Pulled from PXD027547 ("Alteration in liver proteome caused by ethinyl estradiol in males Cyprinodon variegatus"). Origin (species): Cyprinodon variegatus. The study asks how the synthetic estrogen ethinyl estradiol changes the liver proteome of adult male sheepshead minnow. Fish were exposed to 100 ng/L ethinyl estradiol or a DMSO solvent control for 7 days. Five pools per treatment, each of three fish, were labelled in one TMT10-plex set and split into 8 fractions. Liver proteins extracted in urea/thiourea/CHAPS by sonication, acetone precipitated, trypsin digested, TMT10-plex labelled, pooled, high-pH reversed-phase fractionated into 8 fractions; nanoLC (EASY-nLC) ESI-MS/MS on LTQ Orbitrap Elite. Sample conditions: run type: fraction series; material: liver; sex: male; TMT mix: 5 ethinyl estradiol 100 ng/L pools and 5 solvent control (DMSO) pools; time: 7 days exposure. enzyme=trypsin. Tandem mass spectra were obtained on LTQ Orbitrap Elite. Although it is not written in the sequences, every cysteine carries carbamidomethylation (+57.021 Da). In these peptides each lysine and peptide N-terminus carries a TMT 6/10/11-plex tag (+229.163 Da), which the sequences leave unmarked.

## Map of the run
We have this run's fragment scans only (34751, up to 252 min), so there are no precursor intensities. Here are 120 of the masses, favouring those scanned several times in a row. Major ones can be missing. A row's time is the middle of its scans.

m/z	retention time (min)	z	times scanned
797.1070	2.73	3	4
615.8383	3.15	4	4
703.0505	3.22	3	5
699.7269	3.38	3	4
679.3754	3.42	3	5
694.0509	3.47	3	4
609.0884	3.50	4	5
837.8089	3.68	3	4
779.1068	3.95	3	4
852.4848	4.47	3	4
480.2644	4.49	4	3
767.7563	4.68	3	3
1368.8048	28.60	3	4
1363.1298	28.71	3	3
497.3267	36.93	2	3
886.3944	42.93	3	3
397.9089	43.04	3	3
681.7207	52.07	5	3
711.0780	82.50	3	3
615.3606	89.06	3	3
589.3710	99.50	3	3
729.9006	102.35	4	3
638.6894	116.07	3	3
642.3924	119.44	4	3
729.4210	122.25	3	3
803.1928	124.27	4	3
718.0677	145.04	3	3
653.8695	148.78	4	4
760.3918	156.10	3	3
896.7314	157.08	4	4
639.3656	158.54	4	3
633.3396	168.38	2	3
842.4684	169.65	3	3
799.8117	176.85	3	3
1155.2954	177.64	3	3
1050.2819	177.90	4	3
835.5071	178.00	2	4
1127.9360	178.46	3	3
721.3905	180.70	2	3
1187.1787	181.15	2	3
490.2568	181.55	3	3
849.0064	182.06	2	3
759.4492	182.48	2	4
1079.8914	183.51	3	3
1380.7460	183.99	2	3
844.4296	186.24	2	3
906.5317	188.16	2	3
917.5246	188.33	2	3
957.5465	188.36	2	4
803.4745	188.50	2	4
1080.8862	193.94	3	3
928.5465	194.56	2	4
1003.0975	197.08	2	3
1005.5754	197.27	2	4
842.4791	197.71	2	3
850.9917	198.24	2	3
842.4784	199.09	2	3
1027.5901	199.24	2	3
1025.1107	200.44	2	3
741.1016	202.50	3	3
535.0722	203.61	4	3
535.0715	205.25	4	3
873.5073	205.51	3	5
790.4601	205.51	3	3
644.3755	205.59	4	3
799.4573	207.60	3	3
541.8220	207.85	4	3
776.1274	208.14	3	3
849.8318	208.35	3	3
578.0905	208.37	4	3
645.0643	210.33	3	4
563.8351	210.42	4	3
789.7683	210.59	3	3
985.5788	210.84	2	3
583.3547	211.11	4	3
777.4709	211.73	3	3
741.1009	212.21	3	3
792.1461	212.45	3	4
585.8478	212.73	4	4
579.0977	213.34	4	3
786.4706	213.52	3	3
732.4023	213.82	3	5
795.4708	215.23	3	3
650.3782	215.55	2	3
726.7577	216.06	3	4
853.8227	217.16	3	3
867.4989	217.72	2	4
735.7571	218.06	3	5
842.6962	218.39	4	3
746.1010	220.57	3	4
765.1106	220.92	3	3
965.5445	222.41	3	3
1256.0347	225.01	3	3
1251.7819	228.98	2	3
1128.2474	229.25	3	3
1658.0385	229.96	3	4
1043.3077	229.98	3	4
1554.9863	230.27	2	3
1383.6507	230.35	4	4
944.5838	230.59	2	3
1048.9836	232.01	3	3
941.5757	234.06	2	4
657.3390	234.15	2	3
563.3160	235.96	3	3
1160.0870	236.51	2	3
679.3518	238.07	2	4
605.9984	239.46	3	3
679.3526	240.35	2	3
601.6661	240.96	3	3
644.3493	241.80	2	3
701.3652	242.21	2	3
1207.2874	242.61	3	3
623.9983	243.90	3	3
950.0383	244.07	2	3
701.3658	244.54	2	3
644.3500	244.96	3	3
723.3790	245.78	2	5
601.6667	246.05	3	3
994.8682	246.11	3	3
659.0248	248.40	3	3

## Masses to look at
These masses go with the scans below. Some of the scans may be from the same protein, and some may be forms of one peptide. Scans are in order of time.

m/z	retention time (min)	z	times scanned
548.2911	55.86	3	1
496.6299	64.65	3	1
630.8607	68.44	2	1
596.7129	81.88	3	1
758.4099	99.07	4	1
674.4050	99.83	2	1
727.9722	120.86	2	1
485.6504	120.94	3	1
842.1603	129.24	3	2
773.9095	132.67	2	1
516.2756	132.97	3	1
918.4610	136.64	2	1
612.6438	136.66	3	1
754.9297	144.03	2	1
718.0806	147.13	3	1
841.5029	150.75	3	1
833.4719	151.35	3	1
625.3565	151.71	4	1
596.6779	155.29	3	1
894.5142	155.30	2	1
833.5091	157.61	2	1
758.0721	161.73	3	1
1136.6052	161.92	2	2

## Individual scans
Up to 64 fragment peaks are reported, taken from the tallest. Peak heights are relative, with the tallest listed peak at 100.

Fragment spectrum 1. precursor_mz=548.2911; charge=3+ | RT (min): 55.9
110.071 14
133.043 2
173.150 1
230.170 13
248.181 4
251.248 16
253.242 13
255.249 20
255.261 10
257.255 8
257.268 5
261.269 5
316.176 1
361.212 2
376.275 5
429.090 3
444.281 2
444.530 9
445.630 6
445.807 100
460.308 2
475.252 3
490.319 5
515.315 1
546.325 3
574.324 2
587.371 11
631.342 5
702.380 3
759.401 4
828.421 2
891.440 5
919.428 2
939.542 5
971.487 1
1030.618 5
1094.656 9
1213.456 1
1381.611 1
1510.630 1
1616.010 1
Ranked matches: {"MNVGAGCHPNK": "99%"}
Source protein: Calponin-homology (CH) domain-containing protein (A0A3Q2E459)
Peak identities: immonium H (110.071), immonium C(cam) (133.043), whole tag (230.170), b1 (361.212), y1 (376.275), b2 (475.252), y2 (490.319), a3 (546.325), b3 (574.324), y3 (587.371), b4 (631.342), b5 (702.380), b6 (759.401), a7 (891.440), b7 (919.428)

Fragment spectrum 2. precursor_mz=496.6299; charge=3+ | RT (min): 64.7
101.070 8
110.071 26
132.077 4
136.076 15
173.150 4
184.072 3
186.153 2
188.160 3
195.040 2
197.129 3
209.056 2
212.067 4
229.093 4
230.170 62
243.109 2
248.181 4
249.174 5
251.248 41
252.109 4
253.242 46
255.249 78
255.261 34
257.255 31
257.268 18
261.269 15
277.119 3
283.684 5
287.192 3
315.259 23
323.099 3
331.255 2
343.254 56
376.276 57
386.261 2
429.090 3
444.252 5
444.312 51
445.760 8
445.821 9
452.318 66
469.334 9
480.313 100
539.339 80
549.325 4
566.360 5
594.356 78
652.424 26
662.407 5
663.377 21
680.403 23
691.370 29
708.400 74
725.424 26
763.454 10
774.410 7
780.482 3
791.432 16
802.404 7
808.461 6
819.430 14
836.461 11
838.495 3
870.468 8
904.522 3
Ranked matches: {"LHNNQLYK": "99%"}
Source protein: Microsomal triglyceride transfer protein (A0A3Q2CVG4)
Peak identities: immonium Q (101.070), immonium H (110.071), immonium Y (136.076), NN internal (229.093), whole tag (230.170), NQ internal (243.109), HN internal (252.109), a1 (315.259), b1 (343.254), y1 (376.276), a2 (452.318), b2 (480.313), y2 (539.339), a3 (566.360), b3 (594.356), y3 (652.424), a4 (680.403), b4-17 (691.370), b4 (708.400), y4-17 (763.454), y4 (780.482), a5 (808.461), b5-17 (819.430), b5 (836.461)

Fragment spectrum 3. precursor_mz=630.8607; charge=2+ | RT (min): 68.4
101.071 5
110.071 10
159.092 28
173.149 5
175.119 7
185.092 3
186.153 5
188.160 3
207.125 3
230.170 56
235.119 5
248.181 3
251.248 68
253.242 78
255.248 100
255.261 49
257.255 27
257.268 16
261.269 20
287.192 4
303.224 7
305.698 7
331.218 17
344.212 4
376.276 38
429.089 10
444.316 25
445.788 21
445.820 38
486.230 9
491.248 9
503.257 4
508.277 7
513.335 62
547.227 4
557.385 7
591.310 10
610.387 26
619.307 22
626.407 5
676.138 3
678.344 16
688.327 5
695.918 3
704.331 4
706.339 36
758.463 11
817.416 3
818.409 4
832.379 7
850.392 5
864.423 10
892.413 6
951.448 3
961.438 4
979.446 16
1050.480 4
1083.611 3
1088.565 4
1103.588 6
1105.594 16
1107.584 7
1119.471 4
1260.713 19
Ranked matches: {"TLISNPSGSR": "90%"}
Source protein: Calponin-homology (CH) domain-containing protein (A0A3Q2E459)
Peak identities: y1 (175.119), whole tag (230.170), a1 (303.224), b1 (331.218), y5-17 (486.230), y5 (503.257), b3 (557.385), b4-18 (626.407), y7 (704.331), b5 (758.463), y8 (817.416), precursor (1260.713)
Apparently also in the isolation window: TCQSWSAQTPHK/3 at m/z 630.33, with y1 (376.276), b2 (491.248), y2 (513.335), y3 (610.387), b3 (619.307), b4 (706.339), b5 (892.413), b6 (979.446), b7 (1050.480)

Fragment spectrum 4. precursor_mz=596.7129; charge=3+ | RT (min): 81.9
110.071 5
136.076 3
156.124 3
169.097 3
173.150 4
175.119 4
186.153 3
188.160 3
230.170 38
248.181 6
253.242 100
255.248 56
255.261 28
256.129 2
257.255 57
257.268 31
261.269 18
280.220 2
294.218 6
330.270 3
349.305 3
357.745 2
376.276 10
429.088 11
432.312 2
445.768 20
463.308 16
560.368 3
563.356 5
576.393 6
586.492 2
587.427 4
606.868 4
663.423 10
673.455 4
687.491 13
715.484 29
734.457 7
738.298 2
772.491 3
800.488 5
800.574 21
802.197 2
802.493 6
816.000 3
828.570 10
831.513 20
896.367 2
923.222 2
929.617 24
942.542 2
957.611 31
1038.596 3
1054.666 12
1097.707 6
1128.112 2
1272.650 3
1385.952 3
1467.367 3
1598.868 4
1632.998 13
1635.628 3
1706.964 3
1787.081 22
Ranked matches: {"KQLEPASLSK": "99%"}
Source protein: Microsomal triglyceride transfer protein (A0A3Q2CVG4)
Peak identities: whole tag (230.170), PAS internal (256.129), b1^2 (294.218), y1 (376.276), y2 (463.308), b6^2 (563.356), y3 (576.393), b1 (587.427), b7^2 (606.868), y4 (663.423), a2 (687.491), b2 (715.484), y5 (734.457), a3 (800.574), b3 (828.570), y6 (831.513), a4 (929.617), y7-18 (942.542), b4 (957.611), b5 (1054.666)

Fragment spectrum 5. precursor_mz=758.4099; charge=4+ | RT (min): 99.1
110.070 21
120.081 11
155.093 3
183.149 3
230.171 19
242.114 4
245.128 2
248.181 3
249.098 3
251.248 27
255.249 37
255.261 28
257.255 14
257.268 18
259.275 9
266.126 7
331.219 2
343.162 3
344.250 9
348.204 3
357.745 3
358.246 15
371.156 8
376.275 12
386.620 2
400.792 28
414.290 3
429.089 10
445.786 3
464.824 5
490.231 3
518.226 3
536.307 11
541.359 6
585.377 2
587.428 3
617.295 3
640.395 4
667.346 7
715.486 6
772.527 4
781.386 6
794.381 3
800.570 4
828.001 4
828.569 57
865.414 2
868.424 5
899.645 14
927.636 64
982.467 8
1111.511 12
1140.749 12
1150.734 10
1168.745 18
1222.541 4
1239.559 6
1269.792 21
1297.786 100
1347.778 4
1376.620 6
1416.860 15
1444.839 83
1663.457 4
Ranked matches: {"KQLVPGSEFPLHQENSNMCK": "99%"}
Source protein: Microsomal triglyceride transfer protein (A0A3Q2CVG4)
Peak identities: immonium H (110.070), immonium F (120.081), whole tag (230.171), PGS internal (242.114), FP internal (245.128), HQ internal (266.126), PLH internal (348.204), b2^2 (358.246), PGSE internal (371.156), y1 (376.275), PGSEF internal (518.226), y2 (536.307), b6^2 (541.359), b1 (587.428), b8-18^2 (640.395), y3 (667.346), b2 (715.486), y4 (781.386), a3 (800.570), b11^2 (828.001), b3 (828.569), y5 (868.424), a4 (899.645), b4 (927.636), y6 (982.467), y7 (1111.511), a7 (1140.749), b7-18 (1150.734), b7 (1168.745), y8-17 (1222.541), y8 (1239.559), a8 (1269.792), b8 (1297.786), y9 (1376.620), a9 (1416.860), b9 (1444.839)

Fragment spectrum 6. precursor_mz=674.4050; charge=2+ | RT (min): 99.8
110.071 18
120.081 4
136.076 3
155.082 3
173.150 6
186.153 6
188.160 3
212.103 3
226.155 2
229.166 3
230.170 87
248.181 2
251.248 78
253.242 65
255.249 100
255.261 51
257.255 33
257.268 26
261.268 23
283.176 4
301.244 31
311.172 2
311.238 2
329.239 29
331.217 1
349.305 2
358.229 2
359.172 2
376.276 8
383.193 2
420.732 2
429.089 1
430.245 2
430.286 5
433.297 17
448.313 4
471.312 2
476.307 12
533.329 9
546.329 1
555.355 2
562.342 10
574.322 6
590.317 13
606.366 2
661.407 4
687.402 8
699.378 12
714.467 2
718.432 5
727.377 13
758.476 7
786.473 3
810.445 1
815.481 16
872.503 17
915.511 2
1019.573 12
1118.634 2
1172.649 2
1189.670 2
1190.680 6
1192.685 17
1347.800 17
Ranked matches: {"VFGPGVEGK": "99%"}
Source protein: Calponin-homology (CH) domain-containing protein (A0A3Q2E459)
Peak identities: immonium F (120.081), GPG internal (212.103), whole tag (230.170), a1 (301.244), GPGV internal (311.172), b1 (329.239), FGPG internal (359.172), y1 (376.276), PGVE internal (383.193), y2 (433.297), a2 (448.313), b2 (476.307), b3 (533.329), y3 (562.342), y4 (661.407), b5 (687.402), y5 (718.432), a6 (758.476), b6 (786.473), y6 (815.481), y7 (872.503), b7 (915.511), y8 (1019.573), precursor (1347.800)

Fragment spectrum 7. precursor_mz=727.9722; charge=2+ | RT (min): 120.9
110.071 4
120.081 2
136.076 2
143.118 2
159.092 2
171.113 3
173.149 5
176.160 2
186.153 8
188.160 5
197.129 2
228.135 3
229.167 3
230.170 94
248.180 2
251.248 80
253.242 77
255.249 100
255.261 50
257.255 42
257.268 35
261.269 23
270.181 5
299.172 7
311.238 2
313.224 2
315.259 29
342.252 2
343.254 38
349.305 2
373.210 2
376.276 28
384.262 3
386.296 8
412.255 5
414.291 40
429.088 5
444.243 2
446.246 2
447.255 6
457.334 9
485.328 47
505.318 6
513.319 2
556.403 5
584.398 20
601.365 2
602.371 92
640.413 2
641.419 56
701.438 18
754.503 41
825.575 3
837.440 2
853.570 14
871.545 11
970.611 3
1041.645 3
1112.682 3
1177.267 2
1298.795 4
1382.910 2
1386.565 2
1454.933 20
Ranked matches: {"LAAVGIVPEK": "99%"}
Source protein: Microsomal triglyceride transfer protein (A0A3Q2CVG4)
Peak identities: AV-28 internal (143.118), AV internal (171.113), VP internal (197.129), AVG internal (228.135), whole tag (230.170), VGI internal (270.181), AAVG internal (299.172), a1 (315.259), b1 (343.254), y1 (376.276), a2 (386.296), b2 (414.291), a3 (457.334), b3 (485.328), y2 (505.318), a4 (556.403), b4 (584.398), y3 (602.371), b5 (641.419), y4 (701.438), b6 (754.503), a7 (825.575), b7 (853.570), y6 (871.545), y7 (970.611), y8 (1041.645), y9 (1112.682), precursor (1454.933)

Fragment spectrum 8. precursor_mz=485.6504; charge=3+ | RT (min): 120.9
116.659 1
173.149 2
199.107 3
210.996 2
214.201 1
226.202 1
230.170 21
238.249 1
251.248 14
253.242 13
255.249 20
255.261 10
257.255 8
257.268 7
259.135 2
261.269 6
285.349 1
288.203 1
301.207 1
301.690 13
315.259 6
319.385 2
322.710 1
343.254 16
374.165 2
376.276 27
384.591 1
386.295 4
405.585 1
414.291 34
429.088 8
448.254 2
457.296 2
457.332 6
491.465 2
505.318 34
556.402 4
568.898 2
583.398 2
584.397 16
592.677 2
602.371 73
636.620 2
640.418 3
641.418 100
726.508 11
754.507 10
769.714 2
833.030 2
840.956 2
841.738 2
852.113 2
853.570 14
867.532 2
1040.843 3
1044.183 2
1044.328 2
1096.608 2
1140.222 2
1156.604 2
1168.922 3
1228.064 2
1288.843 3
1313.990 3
The same neutral mass as scan 7, in a different charge state and at about the same time. Shared peaks include scan 7's b2, b4, b5, b6, b7, y1, y2 and y3.
Ranked matches: {"LAAVGIVPEK": "99%"}
Source protein: Microsomal triglyceride transfer protein (A0A3Q2CVG4)
Peak identities: whole tag (230.170), y3^2 (301.690), a1 (315.259), b1 (343.254), y1 (376.276), a2 (386.295), b2 (414.291), a3 (457.332), y2 (505.318), a4 (556.402), b4 (584.397), y3 (602.371), b5 (641.418), a6 (726.508), b6 (754.507), b7 (853.570)

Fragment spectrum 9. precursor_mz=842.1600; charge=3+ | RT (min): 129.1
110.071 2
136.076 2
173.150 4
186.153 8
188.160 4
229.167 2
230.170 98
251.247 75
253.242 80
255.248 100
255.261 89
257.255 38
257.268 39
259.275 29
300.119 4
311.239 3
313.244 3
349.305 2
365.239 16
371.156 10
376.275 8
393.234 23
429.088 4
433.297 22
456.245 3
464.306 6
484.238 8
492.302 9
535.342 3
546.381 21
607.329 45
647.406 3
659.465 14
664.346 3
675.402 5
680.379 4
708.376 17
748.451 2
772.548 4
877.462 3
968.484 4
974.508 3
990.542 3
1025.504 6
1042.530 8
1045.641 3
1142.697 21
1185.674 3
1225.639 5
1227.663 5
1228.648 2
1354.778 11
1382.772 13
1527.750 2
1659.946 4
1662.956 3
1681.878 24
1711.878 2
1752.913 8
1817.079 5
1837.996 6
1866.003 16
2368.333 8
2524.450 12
Ranked matches: {"GM(+15.99)NVLGIVIFSATM(+15.99)GLLLGK": "65%", "anything else": "35%"}
Source protein: Amino acid transporter (A0A3Q2EAX2), if the peptide is right
Peak identities: whole tag (230.170), y1 (376.275), y2 (433.297), y3 (546.381), y4 (659.465), y5 (772.548), b15 (1752.913), b16 (1866.003), precursor (2524.450)

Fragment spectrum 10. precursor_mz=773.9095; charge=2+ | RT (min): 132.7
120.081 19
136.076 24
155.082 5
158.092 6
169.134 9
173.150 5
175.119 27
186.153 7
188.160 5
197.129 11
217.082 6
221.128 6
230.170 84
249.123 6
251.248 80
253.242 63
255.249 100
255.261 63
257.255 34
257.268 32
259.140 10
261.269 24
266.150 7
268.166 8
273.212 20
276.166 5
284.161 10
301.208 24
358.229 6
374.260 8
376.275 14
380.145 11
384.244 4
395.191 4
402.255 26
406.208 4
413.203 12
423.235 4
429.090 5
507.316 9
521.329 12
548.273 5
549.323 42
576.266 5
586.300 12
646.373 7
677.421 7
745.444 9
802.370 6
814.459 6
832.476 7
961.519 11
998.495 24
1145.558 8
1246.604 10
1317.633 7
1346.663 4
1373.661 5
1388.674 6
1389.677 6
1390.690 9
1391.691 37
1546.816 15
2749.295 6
Ranked matches: {"ATFPVSEYFTR": "99%"}
Source protein: Microsomal triglyceride transfer protein (A0A3Q2CVG4)
Peak identities: immonium F (120.081), immonium Y (136.076), y1-17 (158.092), y1 (175.119), whole tag (230.170), y2-17 (259.140), PVS-18 internal (266.150), a1 (273.212), y2 (276.166), PVS internal (284.161), b1 (301.208), a2 (374.260), SEY internal (380.145), b2-18 (384.244), b2 (402.255), y3-17 (406.208), PVSE internal (413.203), y3 (423.235), a3 (521.329), b3 (549.323), PVSEY internal (576.266), y4 (586.300), b4 (646.373), b5 (745.444), y6 (802.370), b6-18 (814.459), b6 (832.476), b7 (961.519), y8 (998.495), y9 (1145.558), y10 (1246.604), precursor (1546.816)

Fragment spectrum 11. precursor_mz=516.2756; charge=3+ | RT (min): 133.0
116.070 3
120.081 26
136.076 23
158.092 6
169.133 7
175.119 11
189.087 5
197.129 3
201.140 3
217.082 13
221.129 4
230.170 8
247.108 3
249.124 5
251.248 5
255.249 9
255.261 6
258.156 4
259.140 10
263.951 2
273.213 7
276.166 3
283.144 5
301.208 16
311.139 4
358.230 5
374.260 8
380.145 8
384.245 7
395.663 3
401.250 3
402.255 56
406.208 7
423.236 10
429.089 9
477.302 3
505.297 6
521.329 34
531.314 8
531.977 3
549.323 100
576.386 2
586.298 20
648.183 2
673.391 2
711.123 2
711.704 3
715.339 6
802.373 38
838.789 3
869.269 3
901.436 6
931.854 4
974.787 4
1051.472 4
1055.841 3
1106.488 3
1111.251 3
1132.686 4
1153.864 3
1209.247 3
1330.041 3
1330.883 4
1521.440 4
Same neutral mass as scan 10, in a different charge state and at about the same time. Recurring here: that scan's b1, b2, b3, y1, y2, y3, y4 and y6.
Ranked matches: {"ATFPVSEYFTR": "99%"}
Source protein: Microsomal triglyceride transfer protein (A0A3Q2CVG4)
Peak identities: immonium F (120.081), immonium Y (136.076), y1-17 (158.092), PV-28 internal (169.133), y1 (175.119), SE-28 internal (189.087), PV internal (197.129), SE internal (217.082), TF-28 internal (221.129), whole tag (230.170), TF internal (249.124), y2-18 (258.156), y2-17 (259.140), a1 (273.213), y2 (276.166), YF-28 internal (283.144), b1 (301.208), YF internal (311.139), a2 (374.260), SEY internal (380.145), b2-18 (384.245), b2 (402.255), y3-17 (406.208), y3 (423.236), a3 (521.329), b3-18 (531.314), b3 (549.323), y4 (586.298), y5 (715.339), y6 (802.373), y7 (901.436)

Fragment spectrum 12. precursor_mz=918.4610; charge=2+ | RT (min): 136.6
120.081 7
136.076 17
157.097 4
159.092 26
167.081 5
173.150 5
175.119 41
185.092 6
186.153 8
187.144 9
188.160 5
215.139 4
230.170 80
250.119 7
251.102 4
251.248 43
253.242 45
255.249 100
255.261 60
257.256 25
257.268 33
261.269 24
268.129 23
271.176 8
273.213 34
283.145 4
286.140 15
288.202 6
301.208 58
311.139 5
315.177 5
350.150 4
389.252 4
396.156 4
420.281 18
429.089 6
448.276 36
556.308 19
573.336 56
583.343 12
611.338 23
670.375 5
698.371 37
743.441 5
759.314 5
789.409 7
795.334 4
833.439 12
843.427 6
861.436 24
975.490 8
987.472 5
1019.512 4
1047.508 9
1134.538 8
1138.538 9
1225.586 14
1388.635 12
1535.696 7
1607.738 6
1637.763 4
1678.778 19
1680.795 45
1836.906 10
Ranked matches: {"AFYSYWSEPSTIR": "99%"}
Source protein: Microsomal triglyceride transfer protein (A0A3Q2CVG4)
Peak identities: immonium F (120.081), immonium Y (136.076), PS-28 internal (157.097), immonium W (159.092), PS-18 internal (167.081), y1 (175.119), PS internal (185.092), TI-28 internal (187.144), TI internal (215.139), whole tag (230.170), YS internal (251.102), PST-18 internal (268.129), y2-17 (271.176), a1 (273.213), FY-28 internal (283.145), PST internal (286.140), y2 (288.202), b1 (301.208), FY internal (311.139), YW internal (350.150), y3 (389.252), a2 (420.281), b2 (448.276), y5-17 (556.308), y5 (573.336), a3 (583.343), b3 (611.338), a4 (670.375), b4 (698.371), y7 (789.409), a5 (833.439), b5-18 (843.427), b5 (861.436), y8 (975.490), a6 (1019.512), b6 (1047.508), b7 (1134.538), y10 (1225.586), y11 (1388.635)

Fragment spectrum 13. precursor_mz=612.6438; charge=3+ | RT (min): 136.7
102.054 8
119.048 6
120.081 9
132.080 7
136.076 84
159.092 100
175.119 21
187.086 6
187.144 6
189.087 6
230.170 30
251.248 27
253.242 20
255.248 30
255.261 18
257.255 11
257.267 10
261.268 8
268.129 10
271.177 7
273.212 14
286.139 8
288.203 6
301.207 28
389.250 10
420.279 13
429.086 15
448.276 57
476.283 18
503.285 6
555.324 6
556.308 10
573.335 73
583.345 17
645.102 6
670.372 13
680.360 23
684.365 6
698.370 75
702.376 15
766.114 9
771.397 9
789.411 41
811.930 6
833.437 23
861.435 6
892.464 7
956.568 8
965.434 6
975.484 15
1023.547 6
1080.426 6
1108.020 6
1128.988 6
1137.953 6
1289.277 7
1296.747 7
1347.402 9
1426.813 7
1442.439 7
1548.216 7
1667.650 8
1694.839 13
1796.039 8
The same neutral mass as scan 12, in a different charge state and at about the same time. The peaks in common include scan 12's b4, b5, y1, y2, y3, y5, y7 and y8.
Ranked matches: {"AFYSYWSEPSTIR": "99%"}
Source protein: Microsomal triglyceride transfer protein (A0A3Q2CVG4)
Peak identities: immonium E (102.054), immonium F (120.081), immonium Y (136.076), immonium W (159.092), y1 (175.119), ST internal (189.087), whole tag (230.170), PST-18 internal (268.129), y2-17 (271.177), a1 (273.212), PST internal (286.139), y2 (288.203), b1 (301.207), y3 (389.250), a2 (420.279), b2 (448.276), y4 (476.283), y5-18 (555.324), y5-17 (556.308), y5 (573.335), a3 (583.345), a4 (670.372), b4-18 (680.360), y6-18 (684.365), b4 (698.370), y6 (702.376), y7-18 (771.397), y7 (789.411), a5 (833.437), b5 (861.435), y8 (975.484)

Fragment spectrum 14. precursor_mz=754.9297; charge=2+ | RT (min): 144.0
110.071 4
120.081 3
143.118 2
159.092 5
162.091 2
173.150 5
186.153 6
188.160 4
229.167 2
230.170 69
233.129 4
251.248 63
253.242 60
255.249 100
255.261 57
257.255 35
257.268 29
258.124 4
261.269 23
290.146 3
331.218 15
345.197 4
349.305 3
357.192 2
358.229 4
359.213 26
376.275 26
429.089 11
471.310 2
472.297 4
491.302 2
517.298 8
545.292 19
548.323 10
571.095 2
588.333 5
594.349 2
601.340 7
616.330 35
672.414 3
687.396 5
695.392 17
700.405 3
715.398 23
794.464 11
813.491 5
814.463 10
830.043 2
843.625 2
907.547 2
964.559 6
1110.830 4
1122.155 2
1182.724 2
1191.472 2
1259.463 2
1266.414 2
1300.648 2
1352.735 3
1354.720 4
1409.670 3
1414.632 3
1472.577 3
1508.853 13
Ranked matches: {"EWAVVFGDK": "99%"}
Source protein: SPRY domain containing 4 (A0A3Q2FYZ7)
Peak identities: immonium F (120.081), immonium W (159.092), whole tag (230.170), a1 (331.218), WAV internal (357.192), b1 (359.213), y1 (376.275), y2 (491.302), a2 (517.298), b2 (545.292), y3 (548.323), a3 (588.333), b3 (616.330), y4 (695.392), b4 (715.398), y5 (794.464), b5 (814.463), y7 (964.559), precursor (1508.853)

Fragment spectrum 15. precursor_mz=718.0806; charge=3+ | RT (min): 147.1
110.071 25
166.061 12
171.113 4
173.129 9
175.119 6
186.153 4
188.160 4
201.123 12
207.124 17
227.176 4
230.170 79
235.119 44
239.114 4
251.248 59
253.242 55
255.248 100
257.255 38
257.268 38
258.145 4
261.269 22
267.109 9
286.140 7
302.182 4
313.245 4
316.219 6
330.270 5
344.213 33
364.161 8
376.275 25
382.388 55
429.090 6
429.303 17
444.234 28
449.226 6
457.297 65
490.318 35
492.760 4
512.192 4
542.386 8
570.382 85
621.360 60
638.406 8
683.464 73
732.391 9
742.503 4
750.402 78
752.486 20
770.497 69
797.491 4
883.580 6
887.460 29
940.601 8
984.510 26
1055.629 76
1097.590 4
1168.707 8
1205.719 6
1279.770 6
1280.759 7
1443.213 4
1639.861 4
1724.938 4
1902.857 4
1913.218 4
Ranked matches: {"NLLLSIGDLPHEMNK": "99%"}
Source protein: Microsomal triglyceride transfer protein (A0A3Q2CVG4)
Peak identities: immonium H (110.071), IG internal (171.113), LS-28 internal (173.129), LS internal (201.123), PH-28 internal (207.124), LL internal (227.176), whole tag (230.170), PH internal (235.119), HE-28 internal (239.114), SIG internal (258.145), HE internal (267.109), IGD internal (286.140), a1 (316.219), b1 (344.213), PHE internal (364.161), y1 (376.275), a2 (429.303), y5^2 (444.234), b2 (457.297), y2 (490.318), y6^2 (492.760), HEMN internal (512.192), a3 (542.386), b3 (570.382), y3 (621.360), b4 (683.464), y4-18 (732.391), a5 (742.503), y4 (750.402), b5-18 (752.486), b5 (770.497), b6 (883.580), y5 (887.460), b7 (940.601), y6 (984.510), b8 (1055.629), y7 (1097.590), b9 (1168.707)

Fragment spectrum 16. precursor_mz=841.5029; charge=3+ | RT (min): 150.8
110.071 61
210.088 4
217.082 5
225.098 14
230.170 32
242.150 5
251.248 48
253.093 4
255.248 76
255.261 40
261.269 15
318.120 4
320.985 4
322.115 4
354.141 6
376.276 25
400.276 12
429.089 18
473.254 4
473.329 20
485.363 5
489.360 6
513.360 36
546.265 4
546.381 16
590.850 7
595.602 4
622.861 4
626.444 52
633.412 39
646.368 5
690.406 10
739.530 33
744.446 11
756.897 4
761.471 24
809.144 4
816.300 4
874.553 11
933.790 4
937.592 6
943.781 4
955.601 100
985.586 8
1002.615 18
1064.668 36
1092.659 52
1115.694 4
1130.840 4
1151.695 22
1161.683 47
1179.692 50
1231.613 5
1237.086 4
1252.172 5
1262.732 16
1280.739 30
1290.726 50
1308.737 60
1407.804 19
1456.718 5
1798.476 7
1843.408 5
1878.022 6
Ranked matches: {"GLILLTDHSEVIQLQSGLK": "99%"}
Source protein: Microsomal triglyceride transfer protein (A0A3Q2CVG4)
Peak identities: immonium H (110.071), TD internal (217.082), HS internal (225.098), whole tag (230.170), IQ internal (242.150), DH internal (253.093), TDH internal (354.141), y1 (376.276), b2 (400.276), a3 (485.363), y2 (489.360), b3 (513.360), y3 (546.381), b4 (626.444), y4 (633.412), b5 (739.530), y5-17 (744.446), y5 (761.471), y6 (874.553), b7-18 (937.592), b7 (955.601), y7-17 (985.586), y7 (1002.615), a8 (1064.668), b8 (1092.659), y8 (1115.694), a9 (1151.695), b9-18 (1161.683), b9 (1179.692), a10 (1280.739), b10-18 (1290.726), b10 (1308.737), b11 (1407.804)

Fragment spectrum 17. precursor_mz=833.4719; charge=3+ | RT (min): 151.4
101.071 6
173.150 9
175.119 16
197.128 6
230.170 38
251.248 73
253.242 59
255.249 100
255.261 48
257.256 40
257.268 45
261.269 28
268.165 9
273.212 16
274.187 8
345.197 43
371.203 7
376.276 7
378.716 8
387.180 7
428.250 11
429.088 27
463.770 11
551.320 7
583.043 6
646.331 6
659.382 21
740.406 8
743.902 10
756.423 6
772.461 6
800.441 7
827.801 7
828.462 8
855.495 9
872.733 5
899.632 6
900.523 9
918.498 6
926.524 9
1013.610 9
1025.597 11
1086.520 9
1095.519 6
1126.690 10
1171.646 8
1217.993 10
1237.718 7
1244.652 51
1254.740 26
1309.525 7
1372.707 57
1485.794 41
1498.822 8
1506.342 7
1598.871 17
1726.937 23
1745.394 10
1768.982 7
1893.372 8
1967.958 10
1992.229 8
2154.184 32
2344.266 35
Ranked matches: {"DPSNKEDQLIQLAISNVR": "99%"}
Source protein: Microsomal triglyceride transfer protein (A0A3Q2CVG4)
Peak identities: immonium Q (101.071), y1 (175.119), whole tag (230.170), y2 (274.187), b1 (345.197), y3-17 (371.203), y6 (659.382), y7 (772.461), precursor-17^3 (827.801), y8 (900.523), y9 (1013.610), y10 (1126.690), y11-17 (1237.718), b7 (1244.652), y11 (1254.740), b8 (1372.707), b9 (1485.794), y13 (1498.822), b10 (1598.871), b11 (1726.937), y17 (2154.184)

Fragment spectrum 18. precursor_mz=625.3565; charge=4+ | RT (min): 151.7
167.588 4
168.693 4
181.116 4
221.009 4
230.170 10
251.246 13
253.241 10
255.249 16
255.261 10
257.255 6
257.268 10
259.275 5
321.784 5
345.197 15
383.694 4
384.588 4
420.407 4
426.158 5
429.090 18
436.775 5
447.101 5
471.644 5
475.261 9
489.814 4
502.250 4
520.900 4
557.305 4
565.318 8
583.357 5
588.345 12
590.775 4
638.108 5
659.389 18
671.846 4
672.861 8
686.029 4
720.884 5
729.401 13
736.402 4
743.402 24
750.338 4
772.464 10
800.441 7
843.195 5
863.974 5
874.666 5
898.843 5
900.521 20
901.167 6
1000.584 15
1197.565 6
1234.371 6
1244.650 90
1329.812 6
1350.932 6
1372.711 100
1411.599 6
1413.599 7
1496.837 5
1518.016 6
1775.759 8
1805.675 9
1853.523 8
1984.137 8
The same neutral mass as scan 17, in a different charge state and at about the same time. The peaks in common include that scan's b1, b7, b8, y6, y7 and y8.
Ranked matches: {"DPSNKEDQLIQLAISNVR": "99%"}
Source protein: Microsomal triglyceride transfer protein (A0A3Q2CVG4)
Peak identities: whole tag (230.170), b1 (345.197), y4 (475.261), b6^2 (565.318), y5 (588.345), y6 (659.389), b9^2 (743.402), y7 (772.464), b11^2 (863.974), y8 (900.521), b5 (1000.584), b7 (1244.650), b8 (1372.711)

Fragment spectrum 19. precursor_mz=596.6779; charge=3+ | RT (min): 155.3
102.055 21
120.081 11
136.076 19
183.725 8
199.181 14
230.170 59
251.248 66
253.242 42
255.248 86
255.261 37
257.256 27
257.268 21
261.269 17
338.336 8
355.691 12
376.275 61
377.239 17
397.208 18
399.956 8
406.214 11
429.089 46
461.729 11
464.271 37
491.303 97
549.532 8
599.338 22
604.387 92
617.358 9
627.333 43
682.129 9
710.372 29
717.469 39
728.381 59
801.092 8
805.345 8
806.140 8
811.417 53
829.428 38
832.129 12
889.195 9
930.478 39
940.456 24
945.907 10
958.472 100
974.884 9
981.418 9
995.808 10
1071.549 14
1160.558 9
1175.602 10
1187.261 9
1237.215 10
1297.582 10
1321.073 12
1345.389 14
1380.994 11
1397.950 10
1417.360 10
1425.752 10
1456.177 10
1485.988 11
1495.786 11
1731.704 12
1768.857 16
Ranked matches: {"FSYTTELLLDK": "99%"}
Source protein: Microsomal triglyceride transfer protein (A0A3Q2CVG4)
Peak identities: immonium E (102.055), immonium F (120.081), immonium Y (136.076), whole tag (230.170), y1 (376.275), b1 (377.239), b2 (464.271), y2 (491.303), a3 (599.338), y3 (604.387), b3 (627.333), b4-18 (710.372), y4 (717.469), b4 (728.381), b5-18 (811.417), b5 (829.428), a6 (930.478), b6-18 (940.456), b6 (958.472), b7 (1071.549)

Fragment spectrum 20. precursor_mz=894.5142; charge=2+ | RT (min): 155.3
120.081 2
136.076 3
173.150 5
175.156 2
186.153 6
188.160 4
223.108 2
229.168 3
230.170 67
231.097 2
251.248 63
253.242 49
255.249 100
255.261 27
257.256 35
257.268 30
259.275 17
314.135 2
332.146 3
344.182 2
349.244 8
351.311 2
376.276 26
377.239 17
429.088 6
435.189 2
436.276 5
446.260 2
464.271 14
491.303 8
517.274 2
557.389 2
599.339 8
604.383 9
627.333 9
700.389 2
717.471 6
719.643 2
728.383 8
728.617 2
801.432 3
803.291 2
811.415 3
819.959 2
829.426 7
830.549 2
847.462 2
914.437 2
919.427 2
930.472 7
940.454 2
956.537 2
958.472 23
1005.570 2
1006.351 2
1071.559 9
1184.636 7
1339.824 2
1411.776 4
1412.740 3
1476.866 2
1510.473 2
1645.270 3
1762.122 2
The same neutral mass as scan 19, at another charge and at about the same time. Shared peaks include scan 19's b4, b5, b6, b7, y1, y2, y3 and y4.
Ranked matches: {"FSYTTELLLDK": "99%"}
Source protein: Microsomal triglyceride transfer protein (A0A3Q2CVG4)
Peak identities: immonium F (120.081), immonium Y (136.076), whole tag (230.170), TTE-18 internal (314.135), TTE internal (332.146), TEL internal (344.182), a1 (349.244), y1 (376.276), b1 (377.239), a2 (436.276), b2-18 (446.260), b2 (464.271), y2 (491.303), a3 (599.339), y3 (604.383), b3 (627.333), a4 (700.389), y4 (717.471), b4 (728.383), a5 (801.432), b5-18 (811.415), b5 (829.426), y5 (830.549), a6 (930.472), b6-18 (940.454), b6 (958.472), b7 (1071.559), b8 (1184.636), y10 (1411.776), b10 (1412.740)

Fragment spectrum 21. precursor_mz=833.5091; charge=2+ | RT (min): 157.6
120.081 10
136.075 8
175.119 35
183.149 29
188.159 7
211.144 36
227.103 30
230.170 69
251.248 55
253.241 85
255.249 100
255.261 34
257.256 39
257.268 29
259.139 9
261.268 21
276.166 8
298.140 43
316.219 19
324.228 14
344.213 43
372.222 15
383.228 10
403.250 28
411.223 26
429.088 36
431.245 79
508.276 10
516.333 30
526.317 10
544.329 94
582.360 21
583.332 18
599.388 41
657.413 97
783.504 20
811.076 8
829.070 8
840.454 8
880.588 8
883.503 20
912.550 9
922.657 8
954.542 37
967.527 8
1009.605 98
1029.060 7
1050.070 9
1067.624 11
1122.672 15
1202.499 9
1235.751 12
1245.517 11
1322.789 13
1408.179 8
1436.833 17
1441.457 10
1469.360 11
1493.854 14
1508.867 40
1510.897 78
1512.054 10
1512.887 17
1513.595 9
Ranked matches: {"NSLLPEAIPILTR": "99%"}
Source protein: Microsomal triglyceride transfer protein (A0A3Q2CVG4)
Peak identities: y1 (175.119), LP-28 internal (183.149), LP internal (211.144), PE internal (227.103), whole tag (230.170), y2-17 (259.139), y2 (276.166), PEA internal (298.140), a1 (316.219), LLP internal (324.228), b1 (344.213), y3-17 (372.222), a2 (403.250), LPEA internal (411.223), b2 (431.245), PEAIP internal (508.276), a3 (516.333), b3-18 (526.317), b3 (544.329), y5-17 (582.360), y5 (599.388), b4 (657.413), y7 (783.504), b6 (883.503), y8 (912.550), b7 (954.542), y9 (1009.605), b8 (1067.624), y10 (1122.672), y11 (1235.751), y12 (1322.789)

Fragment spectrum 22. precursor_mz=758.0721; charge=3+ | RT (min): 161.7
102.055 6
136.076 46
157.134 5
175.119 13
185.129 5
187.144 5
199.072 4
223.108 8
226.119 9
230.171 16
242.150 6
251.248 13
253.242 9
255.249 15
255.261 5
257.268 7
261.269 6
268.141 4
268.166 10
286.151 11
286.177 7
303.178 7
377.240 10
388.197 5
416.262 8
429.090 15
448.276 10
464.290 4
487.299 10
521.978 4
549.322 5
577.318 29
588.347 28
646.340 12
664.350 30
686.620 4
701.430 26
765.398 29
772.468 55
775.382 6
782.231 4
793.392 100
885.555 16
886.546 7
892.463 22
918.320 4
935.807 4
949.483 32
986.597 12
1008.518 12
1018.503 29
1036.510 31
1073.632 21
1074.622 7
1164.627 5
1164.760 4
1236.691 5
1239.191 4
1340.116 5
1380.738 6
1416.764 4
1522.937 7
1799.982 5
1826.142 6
Ranked matches: {"FAESEVGSYSTIALTALQR": "99%"}
Source protein: Microsomal triglyceride transfer protein (A0A3Q2CVG4)
Peak identities: immonium E (102.055), immonium Y (136.076), IA-28 internal (157.134), y1 (175.119), IA internal (185.129), whole tag (230.171), LQ internal (242.150), TIA-18 internal (268.166), y2-17 (286.151), TIA internal (286.177), y2 (303.178), b1 (377.240), y3 (416.262), b2 (448.276), y4 (487.299), a3 (549.322), b3 (577.318), y5 (588.347), b4-18 (646.340), b4 (664.350), y6 (701.430), a5 (765.398), y7 (772.468), b5-18 (775.382), b5 (793.392), y8 (885.555), b6 (892.463), b7 (949.483), y9 (986.597), a8 (1008.518), b8-18 (1018.503), b8 (1036.510), y10 (1073.632), y11 (1236.691), y13 (1380.738)

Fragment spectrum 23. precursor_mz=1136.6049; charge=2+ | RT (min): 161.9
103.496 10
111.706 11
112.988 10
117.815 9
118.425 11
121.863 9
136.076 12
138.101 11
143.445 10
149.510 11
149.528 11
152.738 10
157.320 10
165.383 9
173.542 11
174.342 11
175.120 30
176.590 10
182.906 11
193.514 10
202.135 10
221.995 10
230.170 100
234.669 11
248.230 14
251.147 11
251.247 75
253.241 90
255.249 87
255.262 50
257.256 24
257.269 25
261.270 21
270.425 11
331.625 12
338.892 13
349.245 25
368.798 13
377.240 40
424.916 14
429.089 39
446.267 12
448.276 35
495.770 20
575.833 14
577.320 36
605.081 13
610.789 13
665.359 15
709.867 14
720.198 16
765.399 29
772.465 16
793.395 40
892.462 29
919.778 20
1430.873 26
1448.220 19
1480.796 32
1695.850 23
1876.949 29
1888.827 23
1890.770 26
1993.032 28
Same neutral mass as scan 22, at another charge and at about the same time. Recurring here: that scan's b1, b2, b3, b5, b6, y1 and y7.
Ranked matches: {"FAESEVGSYSTIALTALQR": "85%", "anything else": "15%"}
Source protein: Microsomal triglyceride transfer protein (A0A3Q2CVG4)
Peak identities: immonium Y (136.076), y1 (175.120), whole tag (230.170), a1 (349.245), b1 (377.240), b2 (448.276), b3 (577.320), a5 (765.399), y7 (772.465), b5 (793.395), b6 (892.462)

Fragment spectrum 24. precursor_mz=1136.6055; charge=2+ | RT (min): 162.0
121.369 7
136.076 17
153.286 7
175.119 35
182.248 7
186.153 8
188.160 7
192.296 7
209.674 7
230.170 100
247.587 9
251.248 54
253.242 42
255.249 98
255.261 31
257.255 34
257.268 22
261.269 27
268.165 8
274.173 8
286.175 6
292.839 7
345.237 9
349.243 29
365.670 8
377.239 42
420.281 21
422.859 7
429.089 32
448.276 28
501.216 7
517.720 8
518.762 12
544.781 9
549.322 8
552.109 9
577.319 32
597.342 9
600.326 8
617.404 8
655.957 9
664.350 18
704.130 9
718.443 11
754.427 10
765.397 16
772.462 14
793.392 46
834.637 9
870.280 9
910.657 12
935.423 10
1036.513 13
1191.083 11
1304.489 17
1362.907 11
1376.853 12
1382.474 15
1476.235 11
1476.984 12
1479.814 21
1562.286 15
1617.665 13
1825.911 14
The same precursor as scan 23 and at about the same time. The peaks in common include scan 23's b1, b2, b3, b5, y1 and y7.
Ranked matches: {"FAESEVGSYSTIALTALQR": "90%"}
Source protein: Microsomal triglyceride transfer protein (A0A3Q2CVG4)
Peak identities: immonium Y (136.076), y1 (175.119), whole tag (230.170), TIA-18 internal (268.165), TIA internal (286.175), a1 (349.243), b1 (377.239), a2 (420.281), b2 (448.276), a3 (549.322), b3 (577.319), b4 (664.350), a5 (765.397), y7 (772.462), b5 (793.392), b8 (1036.513), y14 (1479.814)

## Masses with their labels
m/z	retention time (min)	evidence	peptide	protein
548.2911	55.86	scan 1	MNVGAGCHPNK	Calponin-homology (CH) domain-containing protein (A0A3Q2E459)
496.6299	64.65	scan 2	LHNNQLYK	Microsomal triglyceride transfer protein (A0A3Q2CVG4)
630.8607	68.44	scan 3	TLISNPSGSR	Calponin-homology (CH) domain-containing protein (A0A3Q2E459)
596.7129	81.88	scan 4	KQLEPASLSK	Microsomal triglyceride transfer protein (A0A3Q2CVG4)
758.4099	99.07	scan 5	KQLVPGSEFPLHQENSNMCK	Microsomal triglyceride transfer protein (A0A3Q2CVG4)
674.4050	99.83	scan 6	VFGPGVEGK	Calponin-homology (CH) domain-containing protein (A0A3Q2E459)
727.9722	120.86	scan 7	LAAVGIVPEK	Microsomal triglyceride transfer protein (A0A3Q2CVG4)
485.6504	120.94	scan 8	LAAVGIVPEK	Microsomal triglyceride transfer protein (A0A3Q2CVG4)
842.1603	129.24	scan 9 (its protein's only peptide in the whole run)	GM(+15.99)NVLGIVIFSATM(+15.99)GLLLGK (uncertain)	Amino acid transporter (A0A3Q2EAX2), if the peptide is right (rests on one peptide)
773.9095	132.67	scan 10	ATFPVSEYFTR	Microsomal triglyceride transfer protein (A0A3Q2CVG4)
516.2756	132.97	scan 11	ATFPVSEYFTR	Microsomal triglyceride transfer protein (A0A3Q2CVG4)
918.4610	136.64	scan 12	AFYSYWSEPSTIR	Microsomal triglyceride transfer protein (A0A3Q2CVG4)
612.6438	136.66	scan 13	AFYSYWSEPSTIR	Microsomal triglyceride transfer protein (A0A3Q2CVG4)
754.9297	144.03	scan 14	EWAVVFGDK	SPRY domain containing 4 (A0A3Q2FYZ7)
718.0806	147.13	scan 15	NLLLSIGDLPHEMNK	Microsomal triglyceride transfer protein (A0A3Q2CVG4)
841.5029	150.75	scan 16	GLILLTDHSEVIQLQSGLK	Microsomal triglyceride transfer protein (A0A3Q2CVG4)
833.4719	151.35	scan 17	DPSNKEDQLIQLAISNVR	Microsomal triglyceride transfer protein (A0A3Q2CVG4)
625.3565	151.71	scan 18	DPSNKEDQLIQLAISNVR	Microsomal triglyceride transfer protein (A0A3Q2CVG4)
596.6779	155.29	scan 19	FSYTTELLLDK	Microsomal triglyceride transfer protein (A0A3Q2CVG4)
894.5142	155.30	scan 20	FSYTTELLLDK	Microsomal triglyceride transfer protein (A0A3Q2CVG4)
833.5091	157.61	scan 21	NSLLPEAIPILTR	Microsomal triglyceride transfer protein (A0A3Q2CVG4)
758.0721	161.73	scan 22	FAESEVGSYSTIALTALQR	Microsomal triglyceride transfer protein (A0A3Q2CVG4)
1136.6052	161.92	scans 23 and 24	FAESEVGSYSTIALTALQR	Microsomal triglyceride transfer protein (A0A3Q2CVG4)

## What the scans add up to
- Scans 1, 3 and 6: 3 peptides of Calponin-homology (CH) domain-containing protein (A0A3Q2E459). These scans cover residues 594-604, 1011-1019 and 1078-1087 of its 1686 residues.
- Scans 2, 4, 5, 7, 8, 10, 11, 12, 13, 15, 16, 17, 18, 19, 20, 21, 22, 23 and 24: 12 peptides of Microsomal triglyceride transfer protein (A0A3Q2CVG4). These scans cover residues 31-49, 74-91, 137-149, 287-296, 316-325, 482-513, 562-576, 733-751, 836-846 and 863-882 of its 889 residues.